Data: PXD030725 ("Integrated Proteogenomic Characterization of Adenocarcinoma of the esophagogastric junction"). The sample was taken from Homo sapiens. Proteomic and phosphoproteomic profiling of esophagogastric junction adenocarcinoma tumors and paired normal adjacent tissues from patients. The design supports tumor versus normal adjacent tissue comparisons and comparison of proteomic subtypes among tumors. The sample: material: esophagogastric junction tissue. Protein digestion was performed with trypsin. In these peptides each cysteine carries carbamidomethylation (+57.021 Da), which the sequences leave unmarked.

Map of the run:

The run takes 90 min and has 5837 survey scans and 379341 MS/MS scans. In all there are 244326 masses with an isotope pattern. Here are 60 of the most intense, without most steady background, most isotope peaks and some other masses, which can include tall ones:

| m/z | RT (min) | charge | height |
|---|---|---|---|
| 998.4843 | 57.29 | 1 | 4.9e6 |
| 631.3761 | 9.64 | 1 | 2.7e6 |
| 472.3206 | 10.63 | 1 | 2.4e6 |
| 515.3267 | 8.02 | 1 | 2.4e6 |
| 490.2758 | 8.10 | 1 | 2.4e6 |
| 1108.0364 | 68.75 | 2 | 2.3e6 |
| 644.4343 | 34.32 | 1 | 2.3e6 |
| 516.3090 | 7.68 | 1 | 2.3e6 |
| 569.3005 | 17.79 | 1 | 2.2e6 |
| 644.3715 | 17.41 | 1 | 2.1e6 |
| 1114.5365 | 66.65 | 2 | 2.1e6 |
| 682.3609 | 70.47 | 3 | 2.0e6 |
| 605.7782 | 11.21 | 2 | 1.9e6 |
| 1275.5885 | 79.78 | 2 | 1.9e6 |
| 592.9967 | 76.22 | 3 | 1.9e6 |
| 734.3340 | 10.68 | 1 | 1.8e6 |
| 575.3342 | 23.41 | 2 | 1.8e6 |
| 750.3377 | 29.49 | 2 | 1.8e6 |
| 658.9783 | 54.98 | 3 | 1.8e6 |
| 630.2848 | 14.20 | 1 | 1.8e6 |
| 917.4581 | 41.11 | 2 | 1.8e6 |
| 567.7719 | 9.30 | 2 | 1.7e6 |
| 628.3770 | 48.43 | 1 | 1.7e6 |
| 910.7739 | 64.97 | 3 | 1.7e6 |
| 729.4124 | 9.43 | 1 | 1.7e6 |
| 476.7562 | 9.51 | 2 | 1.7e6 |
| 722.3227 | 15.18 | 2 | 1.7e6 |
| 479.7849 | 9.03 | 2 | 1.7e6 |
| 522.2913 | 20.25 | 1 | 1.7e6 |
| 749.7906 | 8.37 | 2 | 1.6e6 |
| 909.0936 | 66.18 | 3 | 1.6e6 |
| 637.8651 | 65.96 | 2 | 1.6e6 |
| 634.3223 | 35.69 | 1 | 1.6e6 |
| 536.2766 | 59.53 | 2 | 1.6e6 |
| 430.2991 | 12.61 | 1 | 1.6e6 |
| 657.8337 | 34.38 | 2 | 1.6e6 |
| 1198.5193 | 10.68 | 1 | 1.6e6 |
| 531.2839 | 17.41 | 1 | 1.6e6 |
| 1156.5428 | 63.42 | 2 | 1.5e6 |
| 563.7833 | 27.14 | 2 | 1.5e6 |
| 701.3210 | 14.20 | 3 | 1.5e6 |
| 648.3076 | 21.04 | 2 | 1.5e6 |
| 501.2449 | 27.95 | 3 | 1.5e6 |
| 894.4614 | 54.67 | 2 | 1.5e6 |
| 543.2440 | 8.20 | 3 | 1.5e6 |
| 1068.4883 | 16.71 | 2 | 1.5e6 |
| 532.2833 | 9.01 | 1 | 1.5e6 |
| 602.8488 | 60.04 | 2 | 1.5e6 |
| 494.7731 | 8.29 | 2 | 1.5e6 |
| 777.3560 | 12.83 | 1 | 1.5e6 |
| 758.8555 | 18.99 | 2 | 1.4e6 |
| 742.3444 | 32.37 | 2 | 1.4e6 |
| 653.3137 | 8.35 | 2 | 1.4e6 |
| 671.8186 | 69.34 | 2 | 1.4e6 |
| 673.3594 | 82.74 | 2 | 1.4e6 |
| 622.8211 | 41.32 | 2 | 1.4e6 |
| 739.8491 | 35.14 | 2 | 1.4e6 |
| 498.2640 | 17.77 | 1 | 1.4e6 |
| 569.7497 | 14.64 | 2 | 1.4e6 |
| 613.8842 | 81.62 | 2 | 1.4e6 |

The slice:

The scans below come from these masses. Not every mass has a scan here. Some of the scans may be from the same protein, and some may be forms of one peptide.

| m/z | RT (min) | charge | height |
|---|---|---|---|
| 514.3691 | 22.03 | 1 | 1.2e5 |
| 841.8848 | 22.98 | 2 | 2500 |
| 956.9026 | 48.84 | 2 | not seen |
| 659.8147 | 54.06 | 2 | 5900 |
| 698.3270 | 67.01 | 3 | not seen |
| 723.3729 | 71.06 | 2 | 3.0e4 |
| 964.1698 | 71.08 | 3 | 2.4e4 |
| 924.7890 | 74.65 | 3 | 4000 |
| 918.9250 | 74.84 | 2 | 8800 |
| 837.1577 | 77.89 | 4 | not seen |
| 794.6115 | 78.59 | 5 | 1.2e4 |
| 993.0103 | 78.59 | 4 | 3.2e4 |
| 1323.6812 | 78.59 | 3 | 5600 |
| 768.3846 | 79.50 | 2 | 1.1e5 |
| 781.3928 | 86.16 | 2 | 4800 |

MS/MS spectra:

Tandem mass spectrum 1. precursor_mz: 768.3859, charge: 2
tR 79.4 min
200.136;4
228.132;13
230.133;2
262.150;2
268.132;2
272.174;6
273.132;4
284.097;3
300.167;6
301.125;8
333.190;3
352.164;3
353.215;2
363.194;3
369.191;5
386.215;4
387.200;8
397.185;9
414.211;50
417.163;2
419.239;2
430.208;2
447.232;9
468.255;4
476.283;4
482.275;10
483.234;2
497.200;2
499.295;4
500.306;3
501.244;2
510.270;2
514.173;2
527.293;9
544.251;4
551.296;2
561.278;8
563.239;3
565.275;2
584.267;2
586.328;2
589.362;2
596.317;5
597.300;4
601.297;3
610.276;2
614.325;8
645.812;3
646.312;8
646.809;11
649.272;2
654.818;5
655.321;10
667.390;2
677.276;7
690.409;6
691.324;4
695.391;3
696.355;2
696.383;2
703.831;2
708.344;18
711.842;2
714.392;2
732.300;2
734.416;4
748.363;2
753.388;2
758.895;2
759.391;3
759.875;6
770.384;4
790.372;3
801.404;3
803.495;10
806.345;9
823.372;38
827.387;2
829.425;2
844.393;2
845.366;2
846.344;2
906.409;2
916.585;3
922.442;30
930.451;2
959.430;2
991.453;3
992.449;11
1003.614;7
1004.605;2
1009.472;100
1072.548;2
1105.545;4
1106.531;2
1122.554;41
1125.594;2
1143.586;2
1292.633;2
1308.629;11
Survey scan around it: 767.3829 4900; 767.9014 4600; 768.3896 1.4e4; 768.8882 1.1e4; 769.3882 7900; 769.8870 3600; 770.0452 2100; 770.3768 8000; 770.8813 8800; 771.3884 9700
Leading candidate: LNWLSVDFNNWK (0.99)
Protein: Prostaglandin E synthase 3 (PTGES3, Q15185)
Fragment annotation: 200.136 -> a(2) | 228.132 -> b(2) | 272.174 -> internal WL-CO | 273.132 -> internal NW-CO | 300.167 -> internal WL | 301.125 -> internal NW | 333.190 -> y(2) | 369.191 -> internal WLS-H2O | 386.215 -> a(3) | 387.200 -> internal WLS | 397.185 -> b(3)-NH3 | 414.211 -> b(3) | 430.208 -> y(3)-NH3 | 447.232 -> y(3) | 501.244 -> internal NWLS | 510.270 -> b(4)-NH3 | 527.293 -> b(4) | 544.251 -> y(4)-NH3 | 561.278 -> y(4) | 586.328 -> a(5) | 596.317 -> b(5)-H2O | 597.300 -> b(5)-NH3 | 614.325 -> b(5) | 645.812 -> y(10)-H2O++ | 646.312 -> y(10)-NH3++ | 646.809 -> y(10)-NH3++ M+1 | 654.818 -> y(10)++ | 691.324 -> y(5)-NH3 | 695.391 -> b(6)-H2O | 708.344 -> y(5) | 711.842 -> y(11)++ | 759.875 -> prec-NH3++ | 806.345 -> y(6)-NH3 | 823.372 -> y(6) | 922.442 -> y(7) | 991.453 -> y(8)-H2O | 992.449 -> y(8)-NH3 | 1009.472 -> y(8) | 1122.554 -> y(9) | 1308.629 -> y(10)

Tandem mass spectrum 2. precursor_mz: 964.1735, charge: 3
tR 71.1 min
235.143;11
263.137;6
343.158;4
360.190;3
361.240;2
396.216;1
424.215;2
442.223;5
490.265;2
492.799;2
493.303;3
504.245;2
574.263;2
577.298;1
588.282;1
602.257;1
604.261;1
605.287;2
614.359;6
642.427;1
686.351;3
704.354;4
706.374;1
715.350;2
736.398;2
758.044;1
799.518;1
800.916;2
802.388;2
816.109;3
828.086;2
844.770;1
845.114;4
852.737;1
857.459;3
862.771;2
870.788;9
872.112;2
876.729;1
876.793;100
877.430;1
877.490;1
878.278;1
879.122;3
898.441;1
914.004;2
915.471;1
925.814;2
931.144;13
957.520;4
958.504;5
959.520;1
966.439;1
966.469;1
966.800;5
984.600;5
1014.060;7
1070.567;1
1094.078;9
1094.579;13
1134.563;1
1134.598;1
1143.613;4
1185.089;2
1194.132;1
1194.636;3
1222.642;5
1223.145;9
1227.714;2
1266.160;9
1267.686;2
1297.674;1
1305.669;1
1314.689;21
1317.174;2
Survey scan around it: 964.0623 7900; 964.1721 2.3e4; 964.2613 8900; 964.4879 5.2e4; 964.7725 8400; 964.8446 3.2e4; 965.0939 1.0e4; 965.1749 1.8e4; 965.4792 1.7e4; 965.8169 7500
Leading candidate: VYPSGTVCLSILEEDKDWRPAITIK (0.99)
Protein: SUMO-conjugating enzyme UBC9 (UBE2I, P63279)
Fragment annotation: 235.143 -> a(2) | 263.137 -> b(2) | 343.158 -> internal PSGT | 360.190 -> b(3) | 361.240 -> y(3) | 492.799 -> y(8)++ | 504.245 -> b(5) | 577.298 -> a(6) | 602.257 -> internal PSGTVC | 605.287 -> b(6) | 614.359 -> y(10)++ | 642.427 -> y(6) | 686.351 -> b(7)-H2O | 704.354 -> b(7) | 736.398 -> y(12)++ | 800.916 -> y(13)++ | 857.459 -> y(14)++ | 876.793 -> y(23)+++ | 914.004 -> y(15)++ | 931.144 -> y(24)+++ | 957.520 -> y(16)++ | 958.504 -> prec-NH3+++ | 984.600 -> y(8) | 1014.060 -> y(17)++ | 1094.078 -> y(18)++ | 1094.579 -> y(18)++ M+1 | 1134.598 -> y(19)-H2O++ | 1143.613 -> y(19)++ | 1194.132 -> y(20)++ | 1194.636 -> y(20)++ M+1 | 1222.642 -> y(21)++ | 1223.145 -> y(21)++ M+1 | 1227.714 -> y(10) | 1266.160 -> y(22)++ | 1305.669 -> y(23)-H2O++ | 1314.689 -> y(23)++

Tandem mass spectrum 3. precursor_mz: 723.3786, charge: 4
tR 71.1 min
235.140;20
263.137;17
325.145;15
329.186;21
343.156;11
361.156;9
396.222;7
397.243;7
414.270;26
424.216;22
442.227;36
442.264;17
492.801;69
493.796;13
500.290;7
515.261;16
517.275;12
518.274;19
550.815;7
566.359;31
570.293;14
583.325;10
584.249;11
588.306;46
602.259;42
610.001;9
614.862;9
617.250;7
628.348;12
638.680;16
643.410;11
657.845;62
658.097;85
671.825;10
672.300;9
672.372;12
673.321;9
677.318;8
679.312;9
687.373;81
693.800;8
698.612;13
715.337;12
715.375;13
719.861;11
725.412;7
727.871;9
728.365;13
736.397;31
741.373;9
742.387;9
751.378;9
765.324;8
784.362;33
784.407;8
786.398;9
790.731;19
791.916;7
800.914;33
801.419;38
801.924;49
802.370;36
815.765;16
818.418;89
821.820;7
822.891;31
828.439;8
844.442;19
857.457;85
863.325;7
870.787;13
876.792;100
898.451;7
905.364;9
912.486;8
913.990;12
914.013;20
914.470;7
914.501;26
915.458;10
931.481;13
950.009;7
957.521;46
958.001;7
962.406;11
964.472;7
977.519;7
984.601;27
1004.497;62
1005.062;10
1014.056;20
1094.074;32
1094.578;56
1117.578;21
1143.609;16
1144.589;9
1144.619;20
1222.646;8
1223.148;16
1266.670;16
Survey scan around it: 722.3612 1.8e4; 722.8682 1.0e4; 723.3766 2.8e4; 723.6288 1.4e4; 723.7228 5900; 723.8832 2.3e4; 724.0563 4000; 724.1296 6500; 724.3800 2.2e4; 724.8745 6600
The same neutral mass as scan 2, at another charge and at about the same time. Recurring here: that scan's y(14)++, y(15)++, y(16)++, y(17)++, y(18)++, y(19)++, y(21)++ and y(23)+++.
Leading candidate: VYPSGTVCLSILEEDKDWRPAITIK (0.99)
Protein: SUMO-conjugating enzyme UBC9 (UBE2I, P63279)
Fragment annotation: 235.140 -> a(2) | 263.137 -> b(2) | 361.156 -> internal TVC | 442.227 -> internal PSGTV | 492.801 -> y(8)++ | 602.259 -> internal PSGTVC | 638.680 -> y(16)+++ | 657.845 -> y(23)++++ | 658.097 -> y(23)++++ M+1 | 698.612 -> y(24)++++ | 727.871 -> y(12)-NH3++ | 736.397 -> y(12)++ | 791.916 -> y(13)-H2O++ | 800.914 -> y(13)++ | 801.419 -> y(13)++ M+1 | 801.924 -> y(13)++ M+2 | 844.442 -> y(22)+++ | 857.457 -> y(14)++ | 876.792 -> y(23)+++ | 914.013 -> y(15)++ | 915.458 -> b(24)+++ | 957.521 -> y(16)++ | 984.601 -> y(8) | 1005.062 -> y(17)-H2O++ | 1014.056 -> y(17)++ | 1094.074 -> y(18)++ | 1094.578 -> y(18)++ M+1 | 1143.609 -> y(19)++ | 1222.646 -> y(21)++ | 1223.148 -> y(21)++ M+1

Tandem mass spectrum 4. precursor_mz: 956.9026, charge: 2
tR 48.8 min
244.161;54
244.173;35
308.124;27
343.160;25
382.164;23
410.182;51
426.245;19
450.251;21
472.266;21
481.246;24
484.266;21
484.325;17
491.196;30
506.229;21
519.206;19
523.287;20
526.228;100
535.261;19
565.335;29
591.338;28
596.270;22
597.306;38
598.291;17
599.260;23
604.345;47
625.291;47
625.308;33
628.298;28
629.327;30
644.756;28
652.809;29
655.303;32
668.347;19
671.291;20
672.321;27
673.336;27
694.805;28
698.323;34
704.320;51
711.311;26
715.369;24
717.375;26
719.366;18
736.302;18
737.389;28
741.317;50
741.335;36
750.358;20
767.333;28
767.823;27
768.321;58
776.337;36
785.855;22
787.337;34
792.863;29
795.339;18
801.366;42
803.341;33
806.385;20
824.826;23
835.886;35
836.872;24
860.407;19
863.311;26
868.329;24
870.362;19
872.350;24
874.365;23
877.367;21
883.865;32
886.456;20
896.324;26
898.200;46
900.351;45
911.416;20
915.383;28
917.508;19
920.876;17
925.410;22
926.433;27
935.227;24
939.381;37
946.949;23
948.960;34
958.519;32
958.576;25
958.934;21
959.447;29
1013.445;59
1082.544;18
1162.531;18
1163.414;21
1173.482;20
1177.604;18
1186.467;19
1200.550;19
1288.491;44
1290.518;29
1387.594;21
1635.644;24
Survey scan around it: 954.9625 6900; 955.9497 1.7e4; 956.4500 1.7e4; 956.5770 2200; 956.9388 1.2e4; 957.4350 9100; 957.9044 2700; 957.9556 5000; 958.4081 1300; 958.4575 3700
Leading candidate: SGYAFVDCPDEHWAMK (0.99)
Protein: Insulin-like growth factor 2 mRNA-binding protein 1 (IGF2BP1, Q9NZI8)
Fragment annotation: 308.124 -> b(3) | 526.228 -> b(5) | 535.261 -> y(4) | 625.291 -> b(6) | 644.756 -> y(10)++ | 655.303 -> y(5)-NH3 | 672.321 -> y(5) | 736.302 -> internal PDEHWA | 767.823 -> y(12)++ | 801.366 -> y(6) | 803.341 -> y(13)++ | 872.350 -> a(8) | 883.865 -> b(15)++ | 900.351 -> b(8) | 1013.445 -> y(8) | 1173.482 -> y(9) | 1288.491 -> y(10) | 1387.594 -> y(11) | 1635.644 -> b(14)

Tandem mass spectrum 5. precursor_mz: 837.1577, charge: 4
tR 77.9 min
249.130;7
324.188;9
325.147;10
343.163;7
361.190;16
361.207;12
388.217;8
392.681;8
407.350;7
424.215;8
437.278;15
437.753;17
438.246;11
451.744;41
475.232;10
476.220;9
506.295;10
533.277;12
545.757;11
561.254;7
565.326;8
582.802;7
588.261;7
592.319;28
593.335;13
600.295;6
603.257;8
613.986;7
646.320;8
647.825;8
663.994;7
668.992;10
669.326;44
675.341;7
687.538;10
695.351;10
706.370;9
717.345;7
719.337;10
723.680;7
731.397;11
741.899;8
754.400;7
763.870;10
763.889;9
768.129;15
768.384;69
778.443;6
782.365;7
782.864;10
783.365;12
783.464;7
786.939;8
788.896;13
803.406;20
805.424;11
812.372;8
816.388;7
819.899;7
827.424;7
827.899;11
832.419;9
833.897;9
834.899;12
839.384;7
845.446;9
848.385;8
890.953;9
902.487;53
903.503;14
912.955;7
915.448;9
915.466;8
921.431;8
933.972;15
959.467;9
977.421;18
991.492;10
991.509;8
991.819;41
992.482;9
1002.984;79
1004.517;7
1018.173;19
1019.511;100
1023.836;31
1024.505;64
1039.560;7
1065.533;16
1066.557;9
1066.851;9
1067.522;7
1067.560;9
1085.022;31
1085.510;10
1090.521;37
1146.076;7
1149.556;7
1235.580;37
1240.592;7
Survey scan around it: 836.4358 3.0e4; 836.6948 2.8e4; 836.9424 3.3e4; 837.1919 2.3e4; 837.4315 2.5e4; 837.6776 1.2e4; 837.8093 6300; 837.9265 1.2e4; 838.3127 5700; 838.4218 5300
Leading candidate: FEPPLFHPNVYPSGTVCLSILEEDKDWR (0.90)
Protein: SUMO-conjugating enzyme UBC9 (UBE2I, P63279)
Fragment annotation: 361.190 -> y(2) | 476.220 -> y(3) | 545.757 -> y(8)++ | 592.319 -> internal PPLFH | 668.992 -> y(17)+++ | 719.337 -> y(5) | 768.129 -> y(26)++++ | 782.365 -> y(12)++ | 782.864 -> b(14)-H2O++ | 783.365 -> b(14)-NH3++ | 833.897 -> b(15)-NH3++ | 848.385 -> y(6) | 921.431 -> y(23)+++ | 977.421 -> y(7) | 991.492 -> y(25)+++ | 1002.984 -> y(17)++ | 1019.511 -> b(18)-H2O++ | 1023.836 -> y(26)+++ | 1066.851 -> y(27)+++ | 1090.521 -> y(8) | 1240.592 -> b(22)-H2O++

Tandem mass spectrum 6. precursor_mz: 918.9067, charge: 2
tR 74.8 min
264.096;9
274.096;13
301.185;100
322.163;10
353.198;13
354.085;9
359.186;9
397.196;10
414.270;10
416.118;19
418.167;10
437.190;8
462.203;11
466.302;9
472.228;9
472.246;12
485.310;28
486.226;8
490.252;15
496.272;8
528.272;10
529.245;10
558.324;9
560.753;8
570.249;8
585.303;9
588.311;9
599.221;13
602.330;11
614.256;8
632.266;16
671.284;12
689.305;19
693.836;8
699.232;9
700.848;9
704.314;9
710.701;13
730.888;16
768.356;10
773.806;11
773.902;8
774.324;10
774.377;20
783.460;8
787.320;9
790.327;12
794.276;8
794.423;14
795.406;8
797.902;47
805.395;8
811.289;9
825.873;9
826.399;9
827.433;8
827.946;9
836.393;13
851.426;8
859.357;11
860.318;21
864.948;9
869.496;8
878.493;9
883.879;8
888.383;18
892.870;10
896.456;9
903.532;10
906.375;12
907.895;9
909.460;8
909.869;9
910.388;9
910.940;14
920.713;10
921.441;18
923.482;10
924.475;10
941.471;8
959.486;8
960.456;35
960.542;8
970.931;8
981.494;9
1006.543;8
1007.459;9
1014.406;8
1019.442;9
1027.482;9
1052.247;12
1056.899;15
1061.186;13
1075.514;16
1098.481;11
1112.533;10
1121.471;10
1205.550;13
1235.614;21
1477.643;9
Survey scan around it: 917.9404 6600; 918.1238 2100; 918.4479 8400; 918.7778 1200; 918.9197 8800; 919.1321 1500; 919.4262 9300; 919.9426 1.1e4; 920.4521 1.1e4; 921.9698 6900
Leading candidate: DGTMNLMNWECAIPGK (0.90)
Protein: SUMO-conjugating enzyme UBC9 (UBE2I, P63279)
Fragment annotation: 301.185 -> y(3) | 414.270 -> y(4) | 485.310 -> y(5) | 529.245 -> y(9)-NH3++ | 614.256 -> b(6)-H2O | 632.266 -> b(6) | 774.377 -> y(7) | 860.318 -> b(8)-NH3 | 910.388 -> prec-NH3++ | 960.456 -> y(8) | 1205.550 -> y(10)

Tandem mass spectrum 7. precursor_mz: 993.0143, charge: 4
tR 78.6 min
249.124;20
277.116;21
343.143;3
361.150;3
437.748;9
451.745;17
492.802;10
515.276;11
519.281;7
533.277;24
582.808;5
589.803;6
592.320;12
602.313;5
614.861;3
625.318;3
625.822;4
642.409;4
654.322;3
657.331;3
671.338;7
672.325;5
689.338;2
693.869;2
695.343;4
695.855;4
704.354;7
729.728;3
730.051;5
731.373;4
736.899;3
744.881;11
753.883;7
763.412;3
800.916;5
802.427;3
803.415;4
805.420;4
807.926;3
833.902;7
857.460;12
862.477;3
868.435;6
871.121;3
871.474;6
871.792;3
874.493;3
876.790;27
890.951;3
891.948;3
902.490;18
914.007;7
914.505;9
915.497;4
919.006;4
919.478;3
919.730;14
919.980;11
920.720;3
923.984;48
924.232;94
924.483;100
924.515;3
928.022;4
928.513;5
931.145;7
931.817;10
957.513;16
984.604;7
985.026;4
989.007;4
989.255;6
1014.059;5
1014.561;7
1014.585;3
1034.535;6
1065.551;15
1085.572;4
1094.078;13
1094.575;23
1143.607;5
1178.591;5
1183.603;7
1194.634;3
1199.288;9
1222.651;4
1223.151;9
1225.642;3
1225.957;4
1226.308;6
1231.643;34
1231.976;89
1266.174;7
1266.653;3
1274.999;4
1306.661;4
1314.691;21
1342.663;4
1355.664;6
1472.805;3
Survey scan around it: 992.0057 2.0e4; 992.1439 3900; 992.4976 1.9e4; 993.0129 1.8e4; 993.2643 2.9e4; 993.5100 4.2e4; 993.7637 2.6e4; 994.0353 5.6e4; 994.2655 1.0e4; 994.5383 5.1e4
Against scan 5, the neutral mass is about 623.43 Da heavier. Shifted by that mass, divided by the ion's charge: scan 5's y(2) to 984.604 (y(8) here), y(8)++ to 857.460 (y(14)++ here), y(12)++ to 1094.078 (y(18)++ here), y(17)++ to 1314.691 (y(23)++ here), y(17)+++ to 876.790 (y(23)+++ here).
Leading candidate: FEPPLFHPNVYPSGTVCLSILEEDKDWRPAITIK (0.99)
Protein: SUMO-conjugating enzyme UBC9 (UBE2I, P63279)
Fragment annotation: 249.124 -> a(2) | 277.116 -> b(2) | 343.143 -> internal TVC-H2O | 361.150 -> internal TVC | 492.802 -> y(8)++ | 589.803 -> b(10)++ | 592.320 -> internal PPLFH | 642.409 -> y(6) | 671.338 -> b(11)++ | 729.728 -> y(18)+++ | 731.373 -> b(6) | 800.916 -> y(13)++ | 833.902 -> b(15)-NH3++ | 857.460 -> y(14)++ | 868.435 -> b(7) | 876.790 -> y(23)+++ | 891.948 -> b(16)++ | 914.007 -> y(15)++ | 914.505 -> y(15)++ M+1 | 923.984 -> y(32)++++ | 924.232 -> y(32)++++ M+1 | 924.483 -> y(32)++++ M+2 | 931.145 -> y(24)+++ | 957.513 -> y(16)++ | 984.604 -> y(8) | 1014.059 -> y(17)++ | 1014.561 -> y(17)++ M+1 | 1034.535 -> y(27)+++ | 1085.572 -> y(18)-NH3++ | 1094.078 -> y(18)++ | 1094.575 -> y(18)++ M+1 | 1143.607 -> y(19)++ | 1178.591 -> b(10) | 1199.288 -> y(31)+++ | 1222.651 -> y(21)++ | 1223.151 -> y(21)++ M+1 | 1231.643 -> y(32)+++ | 1231.976 -> y(32)+++ M+1 | 1266.174 -> y(22)++ | 1274.999 -> b(33)+++ | 1314.691 -> y(23)++

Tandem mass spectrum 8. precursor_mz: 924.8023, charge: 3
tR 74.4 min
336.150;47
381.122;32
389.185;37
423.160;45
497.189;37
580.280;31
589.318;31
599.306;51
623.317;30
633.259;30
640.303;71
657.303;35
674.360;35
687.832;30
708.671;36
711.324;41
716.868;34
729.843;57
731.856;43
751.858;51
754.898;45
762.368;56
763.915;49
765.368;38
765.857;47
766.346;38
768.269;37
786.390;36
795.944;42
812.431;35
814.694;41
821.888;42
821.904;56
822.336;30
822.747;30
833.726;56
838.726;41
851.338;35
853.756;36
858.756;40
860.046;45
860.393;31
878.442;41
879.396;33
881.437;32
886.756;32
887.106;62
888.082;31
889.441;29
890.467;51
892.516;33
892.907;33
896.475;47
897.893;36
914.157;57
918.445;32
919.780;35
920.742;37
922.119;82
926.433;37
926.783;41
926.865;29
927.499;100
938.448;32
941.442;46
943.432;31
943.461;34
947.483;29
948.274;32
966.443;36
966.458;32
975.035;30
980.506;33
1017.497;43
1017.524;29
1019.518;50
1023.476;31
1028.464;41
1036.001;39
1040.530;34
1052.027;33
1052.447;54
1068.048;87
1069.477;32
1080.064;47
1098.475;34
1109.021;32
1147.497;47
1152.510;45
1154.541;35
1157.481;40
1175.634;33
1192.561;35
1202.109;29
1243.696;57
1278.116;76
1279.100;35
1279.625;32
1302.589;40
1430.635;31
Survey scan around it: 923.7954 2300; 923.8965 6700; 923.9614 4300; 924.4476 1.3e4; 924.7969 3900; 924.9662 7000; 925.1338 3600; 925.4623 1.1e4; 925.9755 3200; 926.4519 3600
Leading candidate: LPGAWDPAAHQGGN[Deamidated]GVLLEGELIDVSR (0.30)
Protein: Arpin (ARPIN, Q7Z6K5), if the peptide is right
Fragment annotation: 640.303 -> b(6) | 765.368 -> b(16)++ | 821.904 -> b(17)++ | 878.442 -> b(18)++ | 887.106 -> y(26)+++ | 947.483 -> y(18)++ | 1017.524 -> y(9) | 1036.001 -> b(21)++ | 1243.696 -> y(11) | 1430.635 -> b(15)

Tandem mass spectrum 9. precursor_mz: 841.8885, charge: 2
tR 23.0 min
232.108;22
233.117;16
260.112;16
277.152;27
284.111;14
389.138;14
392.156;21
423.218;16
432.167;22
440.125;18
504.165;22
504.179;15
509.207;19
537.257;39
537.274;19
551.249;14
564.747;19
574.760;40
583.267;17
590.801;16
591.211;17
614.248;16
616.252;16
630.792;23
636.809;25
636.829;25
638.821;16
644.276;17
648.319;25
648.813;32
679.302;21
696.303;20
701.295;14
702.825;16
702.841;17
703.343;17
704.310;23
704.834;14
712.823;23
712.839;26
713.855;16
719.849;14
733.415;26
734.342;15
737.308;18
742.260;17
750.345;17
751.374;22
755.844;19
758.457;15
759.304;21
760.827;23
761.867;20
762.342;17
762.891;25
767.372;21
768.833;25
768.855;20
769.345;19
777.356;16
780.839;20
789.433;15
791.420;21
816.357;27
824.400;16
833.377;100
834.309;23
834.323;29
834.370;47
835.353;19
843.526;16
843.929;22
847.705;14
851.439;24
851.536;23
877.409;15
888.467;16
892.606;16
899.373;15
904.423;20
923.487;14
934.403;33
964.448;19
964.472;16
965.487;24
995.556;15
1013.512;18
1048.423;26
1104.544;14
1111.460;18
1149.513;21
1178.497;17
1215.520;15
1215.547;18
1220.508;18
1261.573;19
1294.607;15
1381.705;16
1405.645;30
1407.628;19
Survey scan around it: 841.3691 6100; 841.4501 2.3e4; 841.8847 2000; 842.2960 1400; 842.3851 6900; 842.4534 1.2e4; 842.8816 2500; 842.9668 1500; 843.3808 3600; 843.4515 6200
Leading candidate: CVEDSKDVNVNFEK (0.99)
Protein: Prostaglandin E synthase 3 (PTGES3, Q15185)
Fragment annotation: 232.108 -> a(2) | 260.112 -> b(2) | 423.218 -> y(3) | 504.179 -> b(4) | 537.274 -> y(4) | 564.747 -> b(10)-H2O++ | 591.211 -> b(5) | 630.792 -> b(11)++ | 638.821 -> y(11)-H2O++ | 701.295 -> b(6)-H2O | 703.343 -> y(12)-H2O++ | 704.310 -> b(12)++ | 761.867 -> y(13)++ | 768.833 -> b(13)++ | 833.377 -> prec-NH3++ | 834.323 -> b(7) | 964.472 -> y(8) | 1294.607 -> y(11) | 1405.645 -> y(12)-H2O | 1407.628 -> b(12)

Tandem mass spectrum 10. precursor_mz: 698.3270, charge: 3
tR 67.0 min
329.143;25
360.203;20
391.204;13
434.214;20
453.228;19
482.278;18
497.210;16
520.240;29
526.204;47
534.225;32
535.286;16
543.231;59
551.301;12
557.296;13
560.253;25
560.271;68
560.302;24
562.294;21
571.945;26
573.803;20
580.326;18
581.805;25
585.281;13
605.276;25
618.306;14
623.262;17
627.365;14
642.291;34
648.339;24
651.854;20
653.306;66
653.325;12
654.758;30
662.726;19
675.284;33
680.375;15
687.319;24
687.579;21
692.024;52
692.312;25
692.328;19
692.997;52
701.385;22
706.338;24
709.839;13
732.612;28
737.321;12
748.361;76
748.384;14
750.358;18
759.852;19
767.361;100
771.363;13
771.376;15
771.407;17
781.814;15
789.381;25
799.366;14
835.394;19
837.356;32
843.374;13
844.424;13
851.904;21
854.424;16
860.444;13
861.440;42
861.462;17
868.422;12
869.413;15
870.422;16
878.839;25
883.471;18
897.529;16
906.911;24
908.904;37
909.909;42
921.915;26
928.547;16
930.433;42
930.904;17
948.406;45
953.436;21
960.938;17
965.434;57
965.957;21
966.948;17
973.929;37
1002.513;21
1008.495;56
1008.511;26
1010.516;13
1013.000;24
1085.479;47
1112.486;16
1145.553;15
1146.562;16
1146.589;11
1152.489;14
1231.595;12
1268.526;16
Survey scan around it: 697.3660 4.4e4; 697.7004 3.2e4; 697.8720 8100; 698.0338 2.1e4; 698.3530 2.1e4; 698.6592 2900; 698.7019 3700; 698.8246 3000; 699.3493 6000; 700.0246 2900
Leading candidate: [Delta:H(2)C(2)]-HLNEIDLFHCIDPNDSK (0.75)
Protein: Prostaglandin E synthase 3 (PTGES3, Q15185), if the peptide is right
Fragment annotation: 329.143 -> y(6)-H2O++ | 391.204 -> b(3) | 526.204 -> internal HCID | 534.225 -> y(9)-H2O++ | 543.231 -> y(9)++ | 560.271 -> y(5) | 653.306 -> b(10)++ | 675.284 -> y(6) | 692.328 -> prec-H2O+++ | 709.839 -> b(11)++ | 748.361 -> b(6) | 767.361 -> b(12)++ | 771.363 -> y(7)-NH3 | 843.374 -> y(14)-NH3++ | 844.424 -> b(7)-NH3 | 851.904 -> y(14)++ | 861.440 -> b(7) | 908.904 -> y(15)++ | 921.915 -> b(15)-NH3++ | 930.433 -> b(15)++ | 948.406 -> y(8) | 965.434 -> b(16)-NH3++ | 973.929 -> b(16)++ | 1008.511 -> b(8) | 1085.479 -> y(9) | 1145.553 -> b(9) | 1146.562 -> b(9) M+1

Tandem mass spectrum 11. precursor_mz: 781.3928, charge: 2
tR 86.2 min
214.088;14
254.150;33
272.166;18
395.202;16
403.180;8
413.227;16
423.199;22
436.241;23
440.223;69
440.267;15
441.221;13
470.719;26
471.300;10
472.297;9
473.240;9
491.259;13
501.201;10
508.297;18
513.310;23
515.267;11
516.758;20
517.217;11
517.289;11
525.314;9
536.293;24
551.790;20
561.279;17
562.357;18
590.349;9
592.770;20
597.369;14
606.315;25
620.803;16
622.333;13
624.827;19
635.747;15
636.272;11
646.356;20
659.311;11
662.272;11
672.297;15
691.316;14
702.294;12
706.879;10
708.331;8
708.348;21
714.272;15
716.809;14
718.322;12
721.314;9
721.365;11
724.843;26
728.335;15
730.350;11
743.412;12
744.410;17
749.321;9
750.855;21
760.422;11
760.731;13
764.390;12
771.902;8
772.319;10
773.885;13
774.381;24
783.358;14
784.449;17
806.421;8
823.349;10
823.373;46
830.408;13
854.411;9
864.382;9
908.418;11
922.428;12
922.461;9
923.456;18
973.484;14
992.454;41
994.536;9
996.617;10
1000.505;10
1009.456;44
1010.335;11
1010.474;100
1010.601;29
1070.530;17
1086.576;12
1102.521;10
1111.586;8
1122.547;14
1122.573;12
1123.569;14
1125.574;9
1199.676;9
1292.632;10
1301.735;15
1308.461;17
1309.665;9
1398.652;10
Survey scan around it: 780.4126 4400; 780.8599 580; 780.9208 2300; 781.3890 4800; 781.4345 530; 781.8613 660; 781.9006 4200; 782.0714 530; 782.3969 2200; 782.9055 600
Compared with scan 1, the neutral mass is about 26.01 Da heavier. Recurring here: scan 1's y(4), y(5), y(6), y(7), y(8) and y(9). Shifted by that mass: that scan's b(2) to 254.150, b(3) to 440.223.
Leading candidate: [Delta:H(2)C(2)]-LNWLSVDFNNWK (0.80)
Protein: Prostaglandin E synthase 3 (PTGES3, Q15185), if the peptide is right
Fragment annotation: 254.150 -> b(2) | 403.180 -> y(6)-H2O++ | 423.199 -> b(3)-NH3 | 440.223 -> b(3) | 536.293 -> b(4)-NH3 | 561.279 -> y(4) | 622.333 -> b(5)-H2O | 691.316 -> y(5)-NH3 | 708.348 -> y(5) | 823.373 -> y(6) | 922.428 -> y(7) | 992.454 -> y(8)-NH3 | 1009.456 -> y(8) | 1122.547 -> y(9) | 1398.652 -> b(11)-NH3

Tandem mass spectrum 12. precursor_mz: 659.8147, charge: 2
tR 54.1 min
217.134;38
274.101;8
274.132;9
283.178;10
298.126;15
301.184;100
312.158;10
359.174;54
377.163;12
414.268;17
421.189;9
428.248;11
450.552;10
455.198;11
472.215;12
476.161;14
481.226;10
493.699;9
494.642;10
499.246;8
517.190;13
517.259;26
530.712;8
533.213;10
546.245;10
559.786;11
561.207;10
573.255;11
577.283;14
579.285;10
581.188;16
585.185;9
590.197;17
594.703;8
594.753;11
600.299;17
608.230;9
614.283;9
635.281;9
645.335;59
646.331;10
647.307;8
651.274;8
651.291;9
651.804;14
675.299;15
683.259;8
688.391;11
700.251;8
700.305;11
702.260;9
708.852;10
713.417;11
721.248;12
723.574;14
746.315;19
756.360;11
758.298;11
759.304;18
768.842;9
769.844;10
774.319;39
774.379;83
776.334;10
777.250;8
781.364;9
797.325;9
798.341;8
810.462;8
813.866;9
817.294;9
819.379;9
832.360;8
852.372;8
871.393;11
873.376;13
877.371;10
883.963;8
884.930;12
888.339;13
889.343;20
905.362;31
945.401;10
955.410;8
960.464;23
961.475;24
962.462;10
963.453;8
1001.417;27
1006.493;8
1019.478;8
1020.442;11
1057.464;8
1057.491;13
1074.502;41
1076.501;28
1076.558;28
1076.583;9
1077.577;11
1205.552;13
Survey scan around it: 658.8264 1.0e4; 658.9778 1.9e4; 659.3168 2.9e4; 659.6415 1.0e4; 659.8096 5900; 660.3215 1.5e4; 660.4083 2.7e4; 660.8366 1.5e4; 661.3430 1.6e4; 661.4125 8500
Compared with scan 6, the neutral mass is about 518.18 Da lighter. The peaks in common include scan 6's y(3), y(4), y(7), y(8) and y(10).
Leading candidate: LMNWECAIPGK (0.99)
Protein: SUMO-conjugating enzyme UBC9 (UBE2I, P63279)
Fragment annotation: 217.134 -> a(2) | 283.178 -> y(3)-H2O | 301.184 -> y(3) | 359.174 -> b(3) | 414.268 -> y(4) | 472.215 -> y(8)-NH3++ | 476.161 -> internal WEC | 561.207 -> internal MNWE | 590.197 -> internal NWEC | 594.753 -> y(10)-NH3++ | 645.335 -> y(6) | 756.360 -> y(7)-H2O | 774.379 -> y(7) | 817.294 -> b(6)-NH3 | 877.371 -> a(7) | 888.339 -> b(7)-NH3 | 905.362 -> b(7) | 960.464 -> y(8) | 961.475 -> y(8) M+1 | 1001.417 -> b(8)-NH3 | 1057.464 -> y(9)-NH3 | 1074.502 -> y(9) | 1205.552 -> y(10)

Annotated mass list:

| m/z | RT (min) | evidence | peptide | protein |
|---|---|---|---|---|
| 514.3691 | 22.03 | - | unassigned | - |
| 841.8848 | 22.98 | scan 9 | CVEDSKDVNVNFEK | PTGES3 |
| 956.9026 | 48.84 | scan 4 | SGYAFVDCPDEHWAMK | IGF2BP1 |
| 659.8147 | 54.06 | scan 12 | LMNWECAIPGK | UBE2I |
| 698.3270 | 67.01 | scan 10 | [Delta:H(2)C(2)]-HLNEIDLFHCIDPNDSK (uncertain) | PTGES3, if the peptide is right |
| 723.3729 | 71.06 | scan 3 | VYPSGTVCLSILEEDKDWRPAITIK | UBE2I |
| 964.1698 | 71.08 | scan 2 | VYPSGTVCLSILEEDKDWRPAITIK | UBE2I |
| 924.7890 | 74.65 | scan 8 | LPGAWDPAAHQGGN[Deamidated]GVLLEGELIDVSR (only a guess) | ARPIN, if the peptide is right |
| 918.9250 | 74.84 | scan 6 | DGTMNLMNWECAIPGK | UBE2I |
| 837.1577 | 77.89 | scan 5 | FEPPLFHPNVYPSGTVCLSILEEDKDWR | UBE2I |
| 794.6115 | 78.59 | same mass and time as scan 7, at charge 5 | FEPPLFHPNVYPSGTVCLSILEEDKDWRPAITIK | UBE2I |
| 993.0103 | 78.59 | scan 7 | FEPPLFHPNVYPSGTVCLSILEEDKDWRPAITIK | UBE2I |
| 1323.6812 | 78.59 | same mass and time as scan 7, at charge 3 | FEPPLFHPNVYPSGTVCLSILEEDKDWRPAITIK | UBE2I |
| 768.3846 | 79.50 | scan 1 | LNWLSVDFNNWK | PTGES3 |
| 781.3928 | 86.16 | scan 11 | [Delta:H(2)C(2)]-LNWLSVDFNNWK (uncertain) | PTGES3, if the peptide is right |

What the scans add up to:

- Scans 1 and 9: 2 peptides of Prostaglandin E synthase 3 (PTGES3, Q15185). These scans cover residues 20-33 and 96-107 of its 160 residues. Scans 10 and 11 may belong here too.
- Scans 2, 3, 5, 6, 7 and 12: 5 peptides of SUMO-conjugating enzyme UBC9 (UBE2I, P63279). These scans cover residues 33-48 and 77-110 of its 158 residues.